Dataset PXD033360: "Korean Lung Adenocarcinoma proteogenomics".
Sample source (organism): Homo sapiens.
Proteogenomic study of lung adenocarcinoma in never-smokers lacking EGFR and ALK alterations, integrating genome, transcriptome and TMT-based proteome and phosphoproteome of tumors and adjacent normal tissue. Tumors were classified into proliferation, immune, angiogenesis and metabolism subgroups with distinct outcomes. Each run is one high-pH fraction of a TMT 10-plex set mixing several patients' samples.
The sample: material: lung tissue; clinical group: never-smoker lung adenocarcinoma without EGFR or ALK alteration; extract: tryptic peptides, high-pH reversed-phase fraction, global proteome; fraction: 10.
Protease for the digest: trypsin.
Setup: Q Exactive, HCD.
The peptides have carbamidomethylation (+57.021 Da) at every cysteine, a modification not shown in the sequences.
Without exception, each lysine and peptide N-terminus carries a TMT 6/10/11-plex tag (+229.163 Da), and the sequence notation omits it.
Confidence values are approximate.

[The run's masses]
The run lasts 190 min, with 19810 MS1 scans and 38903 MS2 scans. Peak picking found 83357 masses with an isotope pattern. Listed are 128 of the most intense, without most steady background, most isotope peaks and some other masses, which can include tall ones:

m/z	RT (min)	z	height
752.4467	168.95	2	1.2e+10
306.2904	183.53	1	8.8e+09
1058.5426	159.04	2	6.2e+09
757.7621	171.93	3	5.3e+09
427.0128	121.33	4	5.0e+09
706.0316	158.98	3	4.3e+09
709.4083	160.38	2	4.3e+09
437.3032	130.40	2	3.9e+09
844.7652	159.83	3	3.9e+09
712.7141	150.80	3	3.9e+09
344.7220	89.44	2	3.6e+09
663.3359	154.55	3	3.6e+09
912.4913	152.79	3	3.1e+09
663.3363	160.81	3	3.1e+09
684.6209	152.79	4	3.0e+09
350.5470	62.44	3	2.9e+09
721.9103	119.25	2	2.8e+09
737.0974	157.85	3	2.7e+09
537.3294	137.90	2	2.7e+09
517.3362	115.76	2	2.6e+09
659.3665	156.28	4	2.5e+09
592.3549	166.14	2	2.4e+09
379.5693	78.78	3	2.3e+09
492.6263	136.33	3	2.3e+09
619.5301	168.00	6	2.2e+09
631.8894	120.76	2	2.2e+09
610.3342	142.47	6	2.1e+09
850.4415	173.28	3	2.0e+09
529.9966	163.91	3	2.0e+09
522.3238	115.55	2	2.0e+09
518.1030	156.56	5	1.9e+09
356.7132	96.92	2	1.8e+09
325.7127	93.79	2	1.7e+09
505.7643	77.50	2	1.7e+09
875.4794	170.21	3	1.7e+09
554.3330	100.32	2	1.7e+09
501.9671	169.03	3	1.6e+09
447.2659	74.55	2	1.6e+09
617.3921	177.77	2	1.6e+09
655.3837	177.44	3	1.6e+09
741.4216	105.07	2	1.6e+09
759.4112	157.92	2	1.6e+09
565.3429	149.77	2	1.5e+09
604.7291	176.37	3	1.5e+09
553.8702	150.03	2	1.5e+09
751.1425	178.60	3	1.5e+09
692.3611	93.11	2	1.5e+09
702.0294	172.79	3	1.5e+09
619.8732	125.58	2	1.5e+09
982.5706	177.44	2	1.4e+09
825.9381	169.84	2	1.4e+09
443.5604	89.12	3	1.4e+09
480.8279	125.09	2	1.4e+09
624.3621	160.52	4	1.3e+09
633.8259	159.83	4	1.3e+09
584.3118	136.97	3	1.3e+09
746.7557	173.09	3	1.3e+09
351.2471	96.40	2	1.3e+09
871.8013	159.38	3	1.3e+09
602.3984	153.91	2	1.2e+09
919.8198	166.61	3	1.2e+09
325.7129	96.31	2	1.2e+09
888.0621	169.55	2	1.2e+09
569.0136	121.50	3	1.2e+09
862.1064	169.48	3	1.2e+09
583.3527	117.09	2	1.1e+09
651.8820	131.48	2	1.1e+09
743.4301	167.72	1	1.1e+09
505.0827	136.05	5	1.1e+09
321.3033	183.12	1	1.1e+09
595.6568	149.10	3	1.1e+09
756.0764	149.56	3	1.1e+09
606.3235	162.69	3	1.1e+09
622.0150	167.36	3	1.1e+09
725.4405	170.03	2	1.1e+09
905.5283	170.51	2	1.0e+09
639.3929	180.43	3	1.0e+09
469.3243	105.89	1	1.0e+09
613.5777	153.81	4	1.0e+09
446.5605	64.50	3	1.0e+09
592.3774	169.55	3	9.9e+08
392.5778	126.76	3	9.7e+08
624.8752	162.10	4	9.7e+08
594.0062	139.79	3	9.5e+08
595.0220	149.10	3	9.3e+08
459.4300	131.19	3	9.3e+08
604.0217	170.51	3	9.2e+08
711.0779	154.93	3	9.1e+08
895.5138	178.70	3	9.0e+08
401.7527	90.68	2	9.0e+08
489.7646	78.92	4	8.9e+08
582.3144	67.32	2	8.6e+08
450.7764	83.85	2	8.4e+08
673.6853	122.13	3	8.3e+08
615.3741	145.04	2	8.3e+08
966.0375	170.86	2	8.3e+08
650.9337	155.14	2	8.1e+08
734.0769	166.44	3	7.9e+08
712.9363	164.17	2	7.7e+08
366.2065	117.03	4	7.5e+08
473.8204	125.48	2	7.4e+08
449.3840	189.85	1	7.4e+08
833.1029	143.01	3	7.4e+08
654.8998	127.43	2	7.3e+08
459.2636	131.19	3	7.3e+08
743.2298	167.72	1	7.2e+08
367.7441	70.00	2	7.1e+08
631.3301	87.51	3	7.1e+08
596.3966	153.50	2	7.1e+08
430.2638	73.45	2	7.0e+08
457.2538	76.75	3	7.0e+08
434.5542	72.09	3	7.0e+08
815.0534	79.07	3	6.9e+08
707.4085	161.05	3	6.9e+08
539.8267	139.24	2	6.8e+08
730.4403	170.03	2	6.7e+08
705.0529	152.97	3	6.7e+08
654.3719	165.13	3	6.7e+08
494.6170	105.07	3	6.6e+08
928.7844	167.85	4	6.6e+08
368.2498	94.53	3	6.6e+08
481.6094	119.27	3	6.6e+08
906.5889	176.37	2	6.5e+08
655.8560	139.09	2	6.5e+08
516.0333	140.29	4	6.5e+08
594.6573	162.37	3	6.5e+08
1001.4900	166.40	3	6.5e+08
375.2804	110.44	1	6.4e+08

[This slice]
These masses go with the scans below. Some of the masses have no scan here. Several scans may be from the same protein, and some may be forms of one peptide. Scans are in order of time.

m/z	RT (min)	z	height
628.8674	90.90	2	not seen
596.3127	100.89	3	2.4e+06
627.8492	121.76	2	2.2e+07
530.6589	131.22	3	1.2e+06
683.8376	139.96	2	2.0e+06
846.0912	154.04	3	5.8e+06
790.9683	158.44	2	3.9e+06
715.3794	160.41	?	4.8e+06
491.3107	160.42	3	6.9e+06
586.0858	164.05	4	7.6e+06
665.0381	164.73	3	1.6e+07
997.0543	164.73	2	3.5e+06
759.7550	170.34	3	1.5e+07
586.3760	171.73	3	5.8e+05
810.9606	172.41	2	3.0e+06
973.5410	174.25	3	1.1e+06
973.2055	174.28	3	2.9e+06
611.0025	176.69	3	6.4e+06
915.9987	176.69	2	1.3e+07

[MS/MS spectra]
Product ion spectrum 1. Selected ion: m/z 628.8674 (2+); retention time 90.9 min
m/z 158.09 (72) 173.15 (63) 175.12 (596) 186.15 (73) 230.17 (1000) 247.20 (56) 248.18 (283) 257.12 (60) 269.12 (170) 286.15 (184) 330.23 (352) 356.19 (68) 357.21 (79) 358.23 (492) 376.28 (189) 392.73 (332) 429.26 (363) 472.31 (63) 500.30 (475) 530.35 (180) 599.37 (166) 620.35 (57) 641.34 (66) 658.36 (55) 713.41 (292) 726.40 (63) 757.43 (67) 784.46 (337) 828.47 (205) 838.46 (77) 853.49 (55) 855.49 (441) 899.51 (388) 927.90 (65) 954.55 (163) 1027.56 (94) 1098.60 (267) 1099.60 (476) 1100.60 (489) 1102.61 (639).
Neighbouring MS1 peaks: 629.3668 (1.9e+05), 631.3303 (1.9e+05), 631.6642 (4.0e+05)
Annotated peaks: 175.12 is y1 +R, 658.36 is y6, 757.43 is y7 +V, 828.47 is y8 +A, 899.51 is y9 +A, 358.23 is b1 +Q, 429.26 is b2 +A, 500.30 is b3 +A, 599.37 is b4 +V, 713.41 is b5 +N, 784.46 is b6 +A, 855.49 is b7 +A, 954.55 is b8 +V, 158.09 is y1-NH3, 286.15 is y2-NH3, 641.34 is y6-NH3, 838.46 is b7-NH3, 330.23 is a1, 472.31 is a3, 620.35 is prec-NH3 2+, 257.12 is int. NAA, 356.19 is int. AAVN, 230.17 is cleaved tag
Putative peptide: QAAVNAAVQR (prob. 99%)
Protein: Adenomatous polyposis coli protein (APC, P25054)

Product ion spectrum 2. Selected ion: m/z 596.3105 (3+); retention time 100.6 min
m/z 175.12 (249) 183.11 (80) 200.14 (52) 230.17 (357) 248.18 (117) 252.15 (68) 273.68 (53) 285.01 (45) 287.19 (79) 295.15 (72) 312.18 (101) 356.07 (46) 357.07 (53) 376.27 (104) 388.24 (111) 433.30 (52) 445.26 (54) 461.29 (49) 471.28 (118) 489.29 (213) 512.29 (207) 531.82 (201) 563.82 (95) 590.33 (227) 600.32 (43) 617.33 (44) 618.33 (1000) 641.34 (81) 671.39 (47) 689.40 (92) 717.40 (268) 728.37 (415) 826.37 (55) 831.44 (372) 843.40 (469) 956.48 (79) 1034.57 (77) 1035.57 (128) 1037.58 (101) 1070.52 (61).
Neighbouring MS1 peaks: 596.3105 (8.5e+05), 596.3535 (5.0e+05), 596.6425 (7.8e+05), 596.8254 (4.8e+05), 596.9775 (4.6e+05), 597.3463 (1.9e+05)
Annotated peaks: 175.12 is y1 +R, 312.18 is y2 +H, 512.29 is y4 +TV, 641.34 is y5 +E, 728.37 is y6 +S, 843.40 is y7 +D, 956.48 is y8 +I, 1070.52 is y9 +N, 287.19 is b1 +G, 388.24 is b2 +T, 489.29 is b3 +T, 618.33 is b4 +E, 717.40 is b5 +V, 831.44 is b6 +N, 295.15 is y2-NH3, 826.37 is y7-NH3, 471.28 is b3-H2O, 600.32 is b4-H2O, 461.29 is a3, 590.33 is a4, 689.40 is a5, 230.17 is cleaved tag
Putative peptide: GTTEVNIDSETVHR (prob. 99%)
Protein: Biorientation of chromosomes in cell division protein 1-like 1 (BOD1L1, Q8NFC6)

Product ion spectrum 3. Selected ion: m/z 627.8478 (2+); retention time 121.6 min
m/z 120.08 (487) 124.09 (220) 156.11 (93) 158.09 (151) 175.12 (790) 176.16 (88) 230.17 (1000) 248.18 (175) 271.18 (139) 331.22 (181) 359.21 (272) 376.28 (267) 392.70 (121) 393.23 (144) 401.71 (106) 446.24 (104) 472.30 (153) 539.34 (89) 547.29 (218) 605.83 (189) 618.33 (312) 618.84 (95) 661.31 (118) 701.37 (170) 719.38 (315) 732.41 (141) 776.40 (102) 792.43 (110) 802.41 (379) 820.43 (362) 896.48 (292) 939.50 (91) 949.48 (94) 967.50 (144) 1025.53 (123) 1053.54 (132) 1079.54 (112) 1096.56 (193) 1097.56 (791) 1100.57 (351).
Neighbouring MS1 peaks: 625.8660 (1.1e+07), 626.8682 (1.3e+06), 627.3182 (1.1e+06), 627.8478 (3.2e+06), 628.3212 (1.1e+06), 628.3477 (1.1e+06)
Annotated peaks: 175.12 is y1 +R, 896.48 is y8, 359.21 is b1 +E, 446.24 is b2 +S, 547.29 is b3 +T, 618.33 is b4 +A, 719.38 is b5 +T, 820.43 is b6 +T, 967.50 is b7 +F, 158.09 is y1-NH3, 271.18 is y2-NH3, 792.43 is y7-NH3, 701.37 is b5-H2O, 802.41 is b6-H2O, 949.48 is b7-H2O, 331.22 is a1, 939.50 is a7, 618.84 is prec-H2O 2+, 120.08 is imm F, 230.17 is cleaved tag
Putative peptide: ESTATTFLR (prob. 99%)
Protein: Protein YIPF4 (YIPF4, Q9BSR8)

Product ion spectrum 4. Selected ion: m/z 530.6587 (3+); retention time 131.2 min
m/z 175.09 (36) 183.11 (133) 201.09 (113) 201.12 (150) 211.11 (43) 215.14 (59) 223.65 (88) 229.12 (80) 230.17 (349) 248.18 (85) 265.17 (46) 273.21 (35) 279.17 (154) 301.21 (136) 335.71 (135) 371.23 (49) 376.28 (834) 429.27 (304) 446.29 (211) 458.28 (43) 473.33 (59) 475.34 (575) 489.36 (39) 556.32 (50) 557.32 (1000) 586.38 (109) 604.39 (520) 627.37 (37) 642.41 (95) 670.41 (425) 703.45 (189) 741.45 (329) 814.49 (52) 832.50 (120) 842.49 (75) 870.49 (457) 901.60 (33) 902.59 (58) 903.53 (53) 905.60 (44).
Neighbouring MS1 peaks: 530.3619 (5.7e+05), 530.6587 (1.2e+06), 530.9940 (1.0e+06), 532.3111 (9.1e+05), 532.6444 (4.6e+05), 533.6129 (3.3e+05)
Annotated peaks: none
Putative peptide: no peptide assigned

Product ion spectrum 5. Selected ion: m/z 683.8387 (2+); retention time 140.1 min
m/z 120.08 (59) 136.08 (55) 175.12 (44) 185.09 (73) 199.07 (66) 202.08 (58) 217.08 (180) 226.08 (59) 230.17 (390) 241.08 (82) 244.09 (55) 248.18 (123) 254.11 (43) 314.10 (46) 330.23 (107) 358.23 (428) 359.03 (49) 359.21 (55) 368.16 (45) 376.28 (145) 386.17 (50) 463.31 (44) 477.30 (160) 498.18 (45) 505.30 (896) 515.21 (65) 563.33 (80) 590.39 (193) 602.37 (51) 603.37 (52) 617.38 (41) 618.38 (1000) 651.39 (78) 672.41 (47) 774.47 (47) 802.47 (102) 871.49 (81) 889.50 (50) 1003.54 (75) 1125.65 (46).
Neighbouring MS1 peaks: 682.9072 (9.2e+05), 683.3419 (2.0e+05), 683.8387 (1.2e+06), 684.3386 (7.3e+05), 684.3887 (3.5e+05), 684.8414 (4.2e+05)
Annotated peaks: 358.23 is b1 +Q, 505.30 is b2 +F, 618.38 is b3 +L, 802.47 is b5 +PS, 889.50 is b6 +S, 1003.54 is b7 +N, 217.08 is y2-H2O, 871.49 is b6-H2O, 330.23 is a1, 477.30 is a2, 590.39 is a3, 774.47 is a5, 185.09 is int. PS, 202.08 is int. SN, 226.08 is int. NE-H2O, 244.09 is int. NE, 386.17 is int. PSSN, 515.21 is int. PSSNE, 120.08 is imm F, 230.17 is cleaved tag
Putative peptide: QFLPSSNEES (prob. 99%)
Protein: Mitofusin-1 (MFN1, Q8IWA4)

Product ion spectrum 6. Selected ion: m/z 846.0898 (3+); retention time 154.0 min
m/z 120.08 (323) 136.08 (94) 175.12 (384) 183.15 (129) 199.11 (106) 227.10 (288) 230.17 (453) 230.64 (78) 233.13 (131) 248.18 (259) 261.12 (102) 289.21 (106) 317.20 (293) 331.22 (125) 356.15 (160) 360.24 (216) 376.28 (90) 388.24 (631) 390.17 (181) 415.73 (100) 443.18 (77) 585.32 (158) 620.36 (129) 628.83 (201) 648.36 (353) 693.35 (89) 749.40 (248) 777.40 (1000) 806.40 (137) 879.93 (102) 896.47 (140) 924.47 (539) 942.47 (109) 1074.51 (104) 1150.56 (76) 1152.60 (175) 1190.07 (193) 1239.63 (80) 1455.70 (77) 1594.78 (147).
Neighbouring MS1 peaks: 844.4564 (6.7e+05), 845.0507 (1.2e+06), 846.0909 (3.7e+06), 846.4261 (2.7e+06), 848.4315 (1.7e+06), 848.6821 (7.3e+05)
Annotated peaks: 175.12 is y1 +R, 331.22 is y2 +R, 230.64 is y3 2+ +E, 415.73 is y6 2+ +QLE, 585.32 is y9 2+ +PIE, 628.83 is y10 2+ +S, 693.35 is y11 2+ +E, 806.40 is y13 2+ +PE, 879.93 is y14 2+ +F, 1074.51 is y17 2+ +PYE, 317.20 is b1 +S, 388.24 is b2 +A, 648.36 is b4 +PY, 777.40 is b5 +E, 924.47 is b6 +F, 1150.56 is b8 +PE, 942.47 is y7-NH3, 1152.60 is y9-NH3, 1239.63 is y10-NH3, 1594.78 is y13-NH3, 289.21 is a1, 360.24 is a2, 620.36 is a4, 749.40 is a5, 896.47 is a6, 199.11 is int. PE-CO, 227.10 is int. PE, 233.13 is int. PY-CO, 261.12 is int. PY, 356.15 is int. PEE, 390.17 is int. PYE, 443.18 is int. PEES, 120.08 is imm F, 136.08 is imm Y, 230.17 is cleaved tag
Putative peptide: SAPYEFPEESPIEQLEERR as its M+1 isotope (prob. 99%)
Protein: AMP deaminase 2 (AMPD2, Q01433)

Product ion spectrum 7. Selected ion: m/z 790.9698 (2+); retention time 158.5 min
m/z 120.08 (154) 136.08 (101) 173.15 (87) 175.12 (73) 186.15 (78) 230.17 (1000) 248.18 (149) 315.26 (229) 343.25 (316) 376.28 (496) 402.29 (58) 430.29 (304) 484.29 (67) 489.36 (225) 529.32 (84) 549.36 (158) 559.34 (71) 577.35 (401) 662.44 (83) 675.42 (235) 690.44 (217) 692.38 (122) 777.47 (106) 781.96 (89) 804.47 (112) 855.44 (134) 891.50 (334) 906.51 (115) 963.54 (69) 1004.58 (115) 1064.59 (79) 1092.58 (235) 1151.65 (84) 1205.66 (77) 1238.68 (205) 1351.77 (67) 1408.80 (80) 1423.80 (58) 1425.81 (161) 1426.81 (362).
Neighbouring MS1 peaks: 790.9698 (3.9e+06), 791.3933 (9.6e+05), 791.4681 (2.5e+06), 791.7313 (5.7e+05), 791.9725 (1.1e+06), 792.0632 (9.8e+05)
Annotated peaks: 376.28 is y1 +K, 489.36 is y2 +I, 675.42 is y4 +GE, 804.47 is y5 +E, 891.50 is y6 +S, 1004.58 is y7 +I, 1151.65 is y8 +F, 1238.68 is y9 +S, 343.25 is b1 +L, 430.29 is b2 +S, 577.35 is b3 +F, 690.44 is b4 +I, 777.47 is b5 +S, 906.51 is b6 +E, 963.54 is b7 +G, 1092.58 is b8 +E, 1205.66 is b9 +I, 559.34 is b3-H2O, 315.26 is a1, 402.29 is a2, 549.36 is a3, 662.44 is a4, 1064.59 is a8, 781.96 is prec-H2O 2+, 120.08 is imm F, 230.17 is cleaved tag
Putative peptide: LSFISEGEIK (prob. 99%)
Protein: LINE-1 retrotransposable element ORF1 protein (L1RE1, Q9UN81)

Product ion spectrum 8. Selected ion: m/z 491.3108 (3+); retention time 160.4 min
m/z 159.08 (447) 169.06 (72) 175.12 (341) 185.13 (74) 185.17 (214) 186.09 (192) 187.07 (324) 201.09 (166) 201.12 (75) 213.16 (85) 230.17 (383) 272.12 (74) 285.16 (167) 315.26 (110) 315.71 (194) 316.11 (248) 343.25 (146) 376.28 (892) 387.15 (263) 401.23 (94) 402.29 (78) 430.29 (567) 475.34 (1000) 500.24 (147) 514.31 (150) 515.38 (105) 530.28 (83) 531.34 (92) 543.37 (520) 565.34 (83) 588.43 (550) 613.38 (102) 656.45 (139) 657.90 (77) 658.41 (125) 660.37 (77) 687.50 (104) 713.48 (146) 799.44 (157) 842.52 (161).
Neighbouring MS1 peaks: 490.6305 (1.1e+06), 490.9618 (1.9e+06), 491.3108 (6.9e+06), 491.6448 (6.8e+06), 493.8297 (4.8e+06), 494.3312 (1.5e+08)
Annotated peaks: 175.12 is y1 +R, 531.34 is y4 +LSR, 315.71 is y5 2+ +V, 565.34 is y10 2+, 343.25 is b1 +L, 430.29 is b2 +S, 543.37 is b3 +I, 656.45 is b4 +I, 713.48 is b5 +G, 842.52 is b6 +E, 401.23 is y3-NH3, 514.31 is y4-NH3, 613.38 is y5-NH3, 799.44 is y7-NH3, 315.26 is a1, 402.29 is a2, 515.38 is a3, 230.17 is cleaved tag
Putative peptide: LSIIGEVLSRR (prob. 99%)
Protein: Mitofusin-1 (MFN1, Q8IWA4)

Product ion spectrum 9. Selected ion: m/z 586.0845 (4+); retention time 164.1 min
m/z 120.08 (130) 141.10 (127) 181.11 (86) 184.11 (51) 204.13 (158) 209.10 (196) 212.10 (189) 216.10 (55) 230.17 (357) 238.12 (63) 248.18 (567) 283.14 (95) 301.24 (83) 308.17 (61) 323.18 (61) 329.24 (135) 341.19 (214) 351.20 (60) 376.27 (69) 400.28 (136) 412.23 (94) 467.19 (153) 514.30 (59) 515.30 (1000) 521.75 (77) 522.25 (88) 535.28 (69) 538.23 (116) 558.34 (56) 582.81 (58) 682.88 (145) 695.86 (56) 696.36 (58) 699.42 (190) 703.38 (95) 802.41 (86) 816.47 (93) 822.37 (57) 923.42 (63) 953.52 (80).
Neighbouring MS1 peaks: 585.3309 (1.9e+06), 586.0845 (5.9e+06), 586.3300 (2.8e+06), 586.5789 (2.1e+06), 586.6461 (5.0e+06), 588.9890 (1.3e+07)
Annotated peaks: none
Putative peptide: no peptide assigned

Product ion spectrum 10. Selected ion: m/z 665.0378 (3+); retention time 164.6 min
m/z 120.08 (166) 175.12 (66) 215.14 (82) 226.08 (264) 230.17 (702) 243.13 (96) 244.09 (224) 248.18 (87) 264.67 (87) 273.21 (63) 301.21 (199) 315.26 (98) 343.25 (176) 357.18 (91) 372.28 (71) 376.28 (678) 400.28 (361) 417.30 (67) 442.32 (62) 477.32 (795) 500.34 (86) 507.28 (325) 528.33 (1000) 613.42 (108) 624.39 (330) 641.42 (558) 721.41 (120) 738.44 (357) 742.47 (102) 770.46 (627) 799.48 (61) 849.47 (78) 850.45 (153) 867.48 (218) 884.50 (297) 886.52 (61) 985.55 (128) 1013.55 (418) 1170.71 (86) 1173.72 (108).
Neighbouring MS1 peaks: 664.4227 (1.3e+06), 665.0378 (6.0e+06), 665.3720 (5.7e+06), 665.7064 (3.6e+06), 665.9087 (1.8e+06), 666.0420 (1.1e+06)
Annotated peaks: 376.28 is y1 +K, 477.32 is y2 +T, 624.39 is y3 +F, 738.44 is y4 +N, 867.48 is y5 +E, 301.21 is b1 +A, 400.28 is b2 +V, 528.33 is b3 +Q, 641.42 is b4 +L, 770.46 is b5 +E, 884.50 is b6 +N, 1013.55 is b7 +E, 721.41 is y4-NH3, 849.47 is y5-H2O, 850.45 is y5-NH3, 273.21 is a1, 372.28 is a2, 500.34 is a3, 613.42 is a4, 742.47 is a5, 985.55 is a7, 215.14 is int. LE-CO, 226.08 is int. EN-H2O, 243.13 is int. LE, 244.09 is int. EN, 357.18 is int. LEN, 120.08 is imm F, 230.17 is cleaved tag
Putative peptide: AVQLENELENFTK (prob. 99%)
Protein: Mitofusin-1 (MFN1, Q8IWA4)

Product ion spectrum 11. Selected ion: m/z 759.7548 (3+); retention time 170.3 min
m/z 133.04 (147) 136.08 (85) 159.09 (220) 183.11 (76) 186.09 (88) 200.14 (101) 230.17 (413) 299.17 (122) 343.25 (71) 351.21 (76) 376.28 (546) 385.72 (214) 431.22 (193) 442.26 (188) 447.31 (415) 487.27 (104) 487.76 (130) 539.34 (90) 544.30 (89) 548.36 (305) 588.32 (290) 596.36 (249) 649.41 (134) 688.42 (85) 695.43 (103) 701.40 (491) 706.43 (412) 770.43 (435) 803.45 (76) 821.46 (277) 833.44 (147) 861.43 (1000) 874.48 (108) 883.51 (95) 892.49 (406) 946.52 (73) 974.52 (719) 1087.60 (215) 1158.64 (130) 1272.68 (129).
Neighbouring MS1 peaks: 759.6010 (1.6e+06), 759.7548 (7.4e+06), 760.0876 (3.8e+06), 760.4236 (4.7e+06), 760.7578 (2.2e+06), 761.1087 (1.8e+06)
Annotated peaks: 376.28 is y1 +K, 447.31 is y2 +A, 548.36 is y3 +T, 649.41 is y4 +T, 706.43 is y5 +G, 821.46 is y6 +D, 892.49 is y7 +A, 487.27 is b2 +EQ, 588.32 is b3 +T, 701.40 is b4 +L, 861.43 is b5 +C, 974.52 is b6 +I, 1087.60 is b7 +L, 1158.64 is b8 +A, 1272.68 is b9 +N, 688.42 is y5-H2O, 803.45 is y6-H2O, 874.48 is y7-H2O, 833.44 is a5, 946.52 is a6, 186.09 is int. AN, 299.17 is int. LAN, 133.04 is imm C(cam), 230.17 is cleaved tag
Putative peptide: EQTLCILANIADGTTAK (prob. 99%)
Protein: Armadillo repeat-containing protein 8 (ARMC8, Q8IUR7)

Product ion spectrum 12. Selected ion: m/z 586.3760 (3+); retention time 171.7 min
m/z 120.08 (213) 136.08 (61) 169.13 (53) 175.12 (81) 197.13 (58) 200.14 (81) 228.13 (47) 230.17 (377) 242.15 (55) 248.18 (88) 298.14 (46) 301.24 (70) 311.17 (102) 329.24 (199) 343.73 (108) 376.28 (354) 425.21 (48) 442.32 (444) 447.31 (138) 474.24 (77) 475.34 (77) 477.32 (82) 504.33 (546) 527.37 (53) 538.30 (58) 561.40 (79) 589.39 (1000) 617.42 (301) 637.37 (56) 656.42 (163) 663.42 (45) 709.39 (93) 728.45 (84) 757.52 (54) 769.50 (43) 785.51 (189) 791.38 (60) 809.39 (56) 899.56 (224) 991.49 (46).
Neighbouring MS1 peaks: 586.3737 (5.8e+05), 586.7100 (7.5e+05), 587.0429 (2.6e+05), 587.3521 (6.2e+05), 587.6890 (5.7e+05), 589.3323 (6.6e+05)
Annotated peaks: 376.28 is y1 +K, 447.31 is y2 +A, 504.33 is y3 +G, 617.42 is y4 +L, 329.24 is b1 +V, 442.32 is b2 +L, 589.39 is b3 +F, 785.51 is b5 +PV, 899.56 is b6 +N, 728.45 is y5-NH3, 301.24 is a1, 561.40 is a3, 757.52 is a5, 169.13 is int. PV-CO, 197.13 is int. PV, 200.14 is int. NL-CO, 228.13 is int. NL, 242.15 is int. LQ, 311.17 is int. PVN, 120.08 is imm F, 230.17 is cleaved tag
Putative peptide: VLFPVNLQLGAK (prob. 99%)
Protein: Complement receptor type 1 (CR1, P17927)

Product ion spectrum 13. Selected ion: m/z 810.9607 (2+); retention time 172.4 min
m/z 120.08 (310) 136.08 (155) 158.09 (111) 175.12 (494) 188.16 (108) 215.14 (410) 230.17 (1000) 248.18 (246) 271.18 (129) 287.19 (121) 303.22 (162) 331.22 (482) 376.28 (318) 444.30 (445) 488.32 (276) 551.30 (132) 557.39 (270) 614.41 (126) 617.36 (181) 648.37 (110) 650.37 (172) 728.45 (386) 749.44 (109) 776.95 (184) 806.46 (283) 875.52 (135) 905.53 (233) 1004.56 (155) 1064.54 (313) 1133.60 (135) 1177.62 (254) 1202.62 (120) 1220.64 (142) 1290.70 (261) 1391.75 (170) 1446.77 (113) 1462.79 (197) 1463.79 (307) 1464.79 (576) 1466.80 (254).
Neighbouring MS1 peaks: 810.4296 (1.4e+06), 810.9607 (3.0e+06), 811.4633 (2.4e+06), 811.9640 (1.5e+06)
Annotated peaks: 175.12 is y1 +R, 488.32 is y4 +SLL, 617.36 is y5 +E, 1064.54 is y9, 1177.62 is y10 +L, 1290.70 is y11 +L, 331.22 is b1 +T, 444.30 is b2 +L, 557.39 is b3 +L, 614.41 is b4 +G, 728.45 is b5 +N, 875.52 is b6 +F, 1004.56 is b7 +E, 1133.60 is b8 +E, 1220.64 is b9 +S, 158.09 is y1-NH3, 271.18 is y2-NH3, 1202.62 is b9-H2O, 303.22 is a1, 120.08 is imm F, 230.17 is cleaved tag
Putative peptide: TLLGNFEESLLR (prob. 99%)
Protein: Atos homolog protein B (ATOSB, Q7L5A3)

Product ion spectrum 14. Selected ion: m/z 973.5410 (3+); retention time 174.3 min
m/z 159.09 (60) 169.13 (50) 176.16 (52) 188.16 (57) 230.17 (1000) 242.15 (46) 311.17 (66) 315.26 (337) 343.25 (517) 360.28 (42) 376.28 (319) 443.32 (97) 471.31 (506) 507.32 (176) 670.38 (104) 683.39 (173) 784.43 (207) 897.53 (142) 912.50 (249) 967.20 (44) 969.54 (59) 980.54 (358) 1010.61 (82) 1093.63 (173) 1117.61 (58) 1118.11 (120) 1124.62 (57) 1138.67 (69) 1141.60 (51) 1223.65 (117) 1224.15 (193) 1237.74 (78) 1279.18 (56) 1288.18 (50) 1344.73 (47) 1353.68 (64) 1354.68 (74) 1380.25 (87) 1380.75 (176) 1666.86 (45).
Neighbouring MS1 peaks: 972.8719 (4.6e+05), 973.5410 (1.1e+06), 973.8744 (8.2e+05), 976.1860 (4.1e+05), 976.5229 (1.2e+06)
Annotated peaks: 376.28 is y1 +K, 507.32 is y2 +M, 670.38 is y3 +Y, 980.54 is y6 +PVN, 1093.63 is y7 +I, 1117.61 is y16 2+, 1223.65 is y18 2+ +PD, 343.25 is b1 +I, 471.31 is b2 +Q, 683.39 is b4 +PD, 897.53 is b6 +TI, 1010.61 is b7 +I, 1138.67 is b8 +Q, 1237.74 is b9 +V, 912.50 is b13 2+, 1279.18 is y19-NH3 2+, 315.26 is a1, 443.32 is a2, 967.20 is prec-NH3 3+, 242.15 is int. IQ, 311.17 is int. PVN, 159.09 is imm W, 230.17 is cleaved tag, 1118.11 is y16 2+ isotope, 1224.15 is y18 2+ isotope
Putative peptide: IQPDTIIQVWREDIPVNYMK as its M+2 isotope (prob. 99%)
Protein: Beta-hexosaminidase subunit alpha (HEXA, P06865)

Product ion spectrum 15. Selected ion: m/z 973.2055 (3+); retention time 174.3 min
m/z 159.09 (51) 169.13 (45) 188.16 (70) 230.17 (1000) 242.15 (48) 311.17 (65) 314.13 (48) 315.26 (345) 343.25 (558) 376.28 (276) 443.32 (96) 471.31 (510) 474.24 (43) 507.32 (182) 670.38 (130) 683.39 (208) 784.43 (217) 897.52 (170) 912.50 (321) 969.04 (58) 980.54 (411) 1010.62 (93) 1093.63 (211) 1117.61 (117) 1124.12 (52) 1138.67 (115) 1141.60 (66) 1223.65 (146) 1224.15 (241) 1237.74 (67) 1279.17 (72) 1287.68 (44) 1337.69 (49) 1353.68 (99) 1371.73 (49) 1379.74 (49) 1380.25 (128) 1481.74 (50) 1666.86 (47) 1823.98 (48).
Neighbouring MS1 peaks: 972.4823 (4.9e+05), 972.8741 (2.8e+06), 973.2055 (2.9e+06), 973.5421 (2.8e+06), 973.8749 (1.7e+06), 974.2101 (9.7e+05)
Annotated peaks: 376.28 is y1 +K, 507.32 is y2 +M, 670.38 is y3 +Y, 980.54 is y6 +PVN, 1093.63 is y7 +I, 1337.69 is y9 +ED, 1117.61 is y16 2+, 1223.65 is y18 2+ +PD, 1287.68 is y19 2+ +Q, 343.25 is b1 +I, 471.31 is b2 +Q, 683.39 is b4 +PD, 897.52 is b6 +TI, 1010.62 is b7 +I, 1138.67 is b8 +Q, 1237.74 is b9 +V, 1823.98 is b13, 912.50 is b13 2+, 969.04 is b14 2+ +I, 1124.12 is b17 2+ +PVN, 1279.17 is y19-NH3 2+, 315.26 is a1, 443.32 is a2, 242.15 is int. IQ, 311.17 is int. PVN, 314.13 is int. PDT, 474.24 is int. PVNY, 159.09 is imm W, 230.17 is cleaved tag, 1224.15 is y18 2+ isotope
Putative peptide: IQPDTIIQVWREDIPVNYMK as its M+1 isotope (prob. 99%)
Protein: Beta-hexosaminidase subunit alpha (HEXA, P06865)

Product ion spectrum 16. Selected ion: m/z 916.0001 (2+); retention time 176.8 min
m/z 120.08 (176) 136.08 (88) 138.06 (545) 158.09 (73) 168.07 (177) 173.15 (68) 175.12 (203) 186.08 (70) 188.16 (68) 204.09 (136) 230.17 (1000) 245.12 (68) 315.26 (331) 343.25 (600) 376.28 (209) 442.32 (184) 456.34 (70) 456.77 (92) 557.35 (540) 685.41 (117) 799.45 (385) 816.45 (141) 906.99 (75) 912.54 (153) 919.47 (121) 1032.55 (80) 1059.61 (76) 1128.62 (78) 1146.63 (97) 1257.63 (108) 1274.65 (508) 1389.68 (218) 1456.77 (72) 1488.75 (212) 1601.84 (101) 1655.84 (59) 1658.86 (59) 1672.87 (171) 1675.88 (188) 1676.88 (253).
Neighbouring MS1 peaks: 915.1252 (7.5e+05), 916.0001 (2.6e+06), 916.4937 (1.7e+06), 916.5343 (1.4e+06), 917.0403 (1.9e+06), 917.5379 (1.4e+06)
Annotated peaks: 175.12 is y1 +R, 919.47 is y7, 1032.55 is y8 +I, 1274.65 is y10 +QN, 1389.68 is y11 +D, 1488.75 is y12 +V, 343.25 is b1 +L, 442.32 is b2 +V, 557.35 is b3 +D, 685.41 is b4 +Q, 799.45 is b5 +N, 912.54 is b6 +I, 1059.61 is b7 +F, 1146.63 is b8 +S, 1456.77 is b10 +FY, 158.09 is y1-NH3, 245.12 is y2-NH3, 1257.63 is y10-NH3, 1128.62 is b8-H2O, 315.26 is a1, 906.99 is prec-H2O 2+, 120.08 is imm F, 136.08 is imm Y, 230.17 is cleaved tag
Putative peptide: LVDQNIFSFYLSR (prob. 99%)
Protein: Cathepsin D (CTSD, P07339)

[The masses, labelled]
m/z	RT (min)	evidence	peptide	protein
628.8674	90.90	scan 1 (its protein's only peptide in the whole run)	QAAVNAAVQR	APC (rests on one peptide)
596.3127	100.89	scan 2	GTTEVNIDSETVHR	BOD1L1
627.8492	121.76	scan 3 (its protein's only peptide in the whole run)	ESTATTFLR	YIPF4 (rests on one peptide)
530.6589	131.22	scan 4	unlabelled	-
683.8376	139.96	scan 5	QFLPSSNEES	MFN1
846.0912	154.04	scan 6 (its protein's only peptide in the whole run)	SAPYEFPEESPIEQLEERR as its M+1 isotope	AMPD2 (rests on one peptide)
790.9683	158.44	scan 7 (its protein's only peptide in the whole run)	LSFISEGEIK	L1RE1 (rests on one peptide)
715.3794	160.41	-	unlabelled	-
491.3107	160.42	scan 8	LSIIGEVLSRR	MFN1
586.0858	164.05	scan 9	unlabelled	-
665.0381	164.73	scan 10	AVQLENELENFTK	MFN1
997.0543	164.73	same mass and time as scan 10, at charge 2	AVQLENELENFTK	MFN1
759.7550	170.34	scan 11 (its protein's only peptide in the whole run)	EQTLCILANIADGTTAK	ARMC8 (rests on one peptide)
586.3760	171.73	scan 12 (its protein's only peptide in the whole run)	VLFPVNLQLGAK	CR1 (rests on one peptide)
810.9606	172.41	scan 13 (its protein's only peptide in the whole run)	TLLGNFEESLLR	ATOSB (rests on one peptide)
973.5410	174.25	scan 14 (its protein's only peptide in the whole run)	IQPDTIIQVWREDIPVNYMK as its M+2 isotope	HEXA (rests on one peptide)
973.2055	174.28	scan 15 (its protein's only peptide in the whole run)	IQPDTIIQVWREDIPVNYMK as its M+1 isotope	HEXA (rests on one peptide)
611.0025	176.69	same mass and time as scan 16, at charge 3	LVDQNIFSFYLSR	CTSD
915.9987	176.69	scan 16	LVDQNIFSFYLSR	CTSD

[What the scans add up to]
- Scans 5, 8 and 10: 3 peptides of Mitofusin-1 (MFN1, Q8IWA4). These scans cover residues 64-74 and 719-741 of its 741 residues.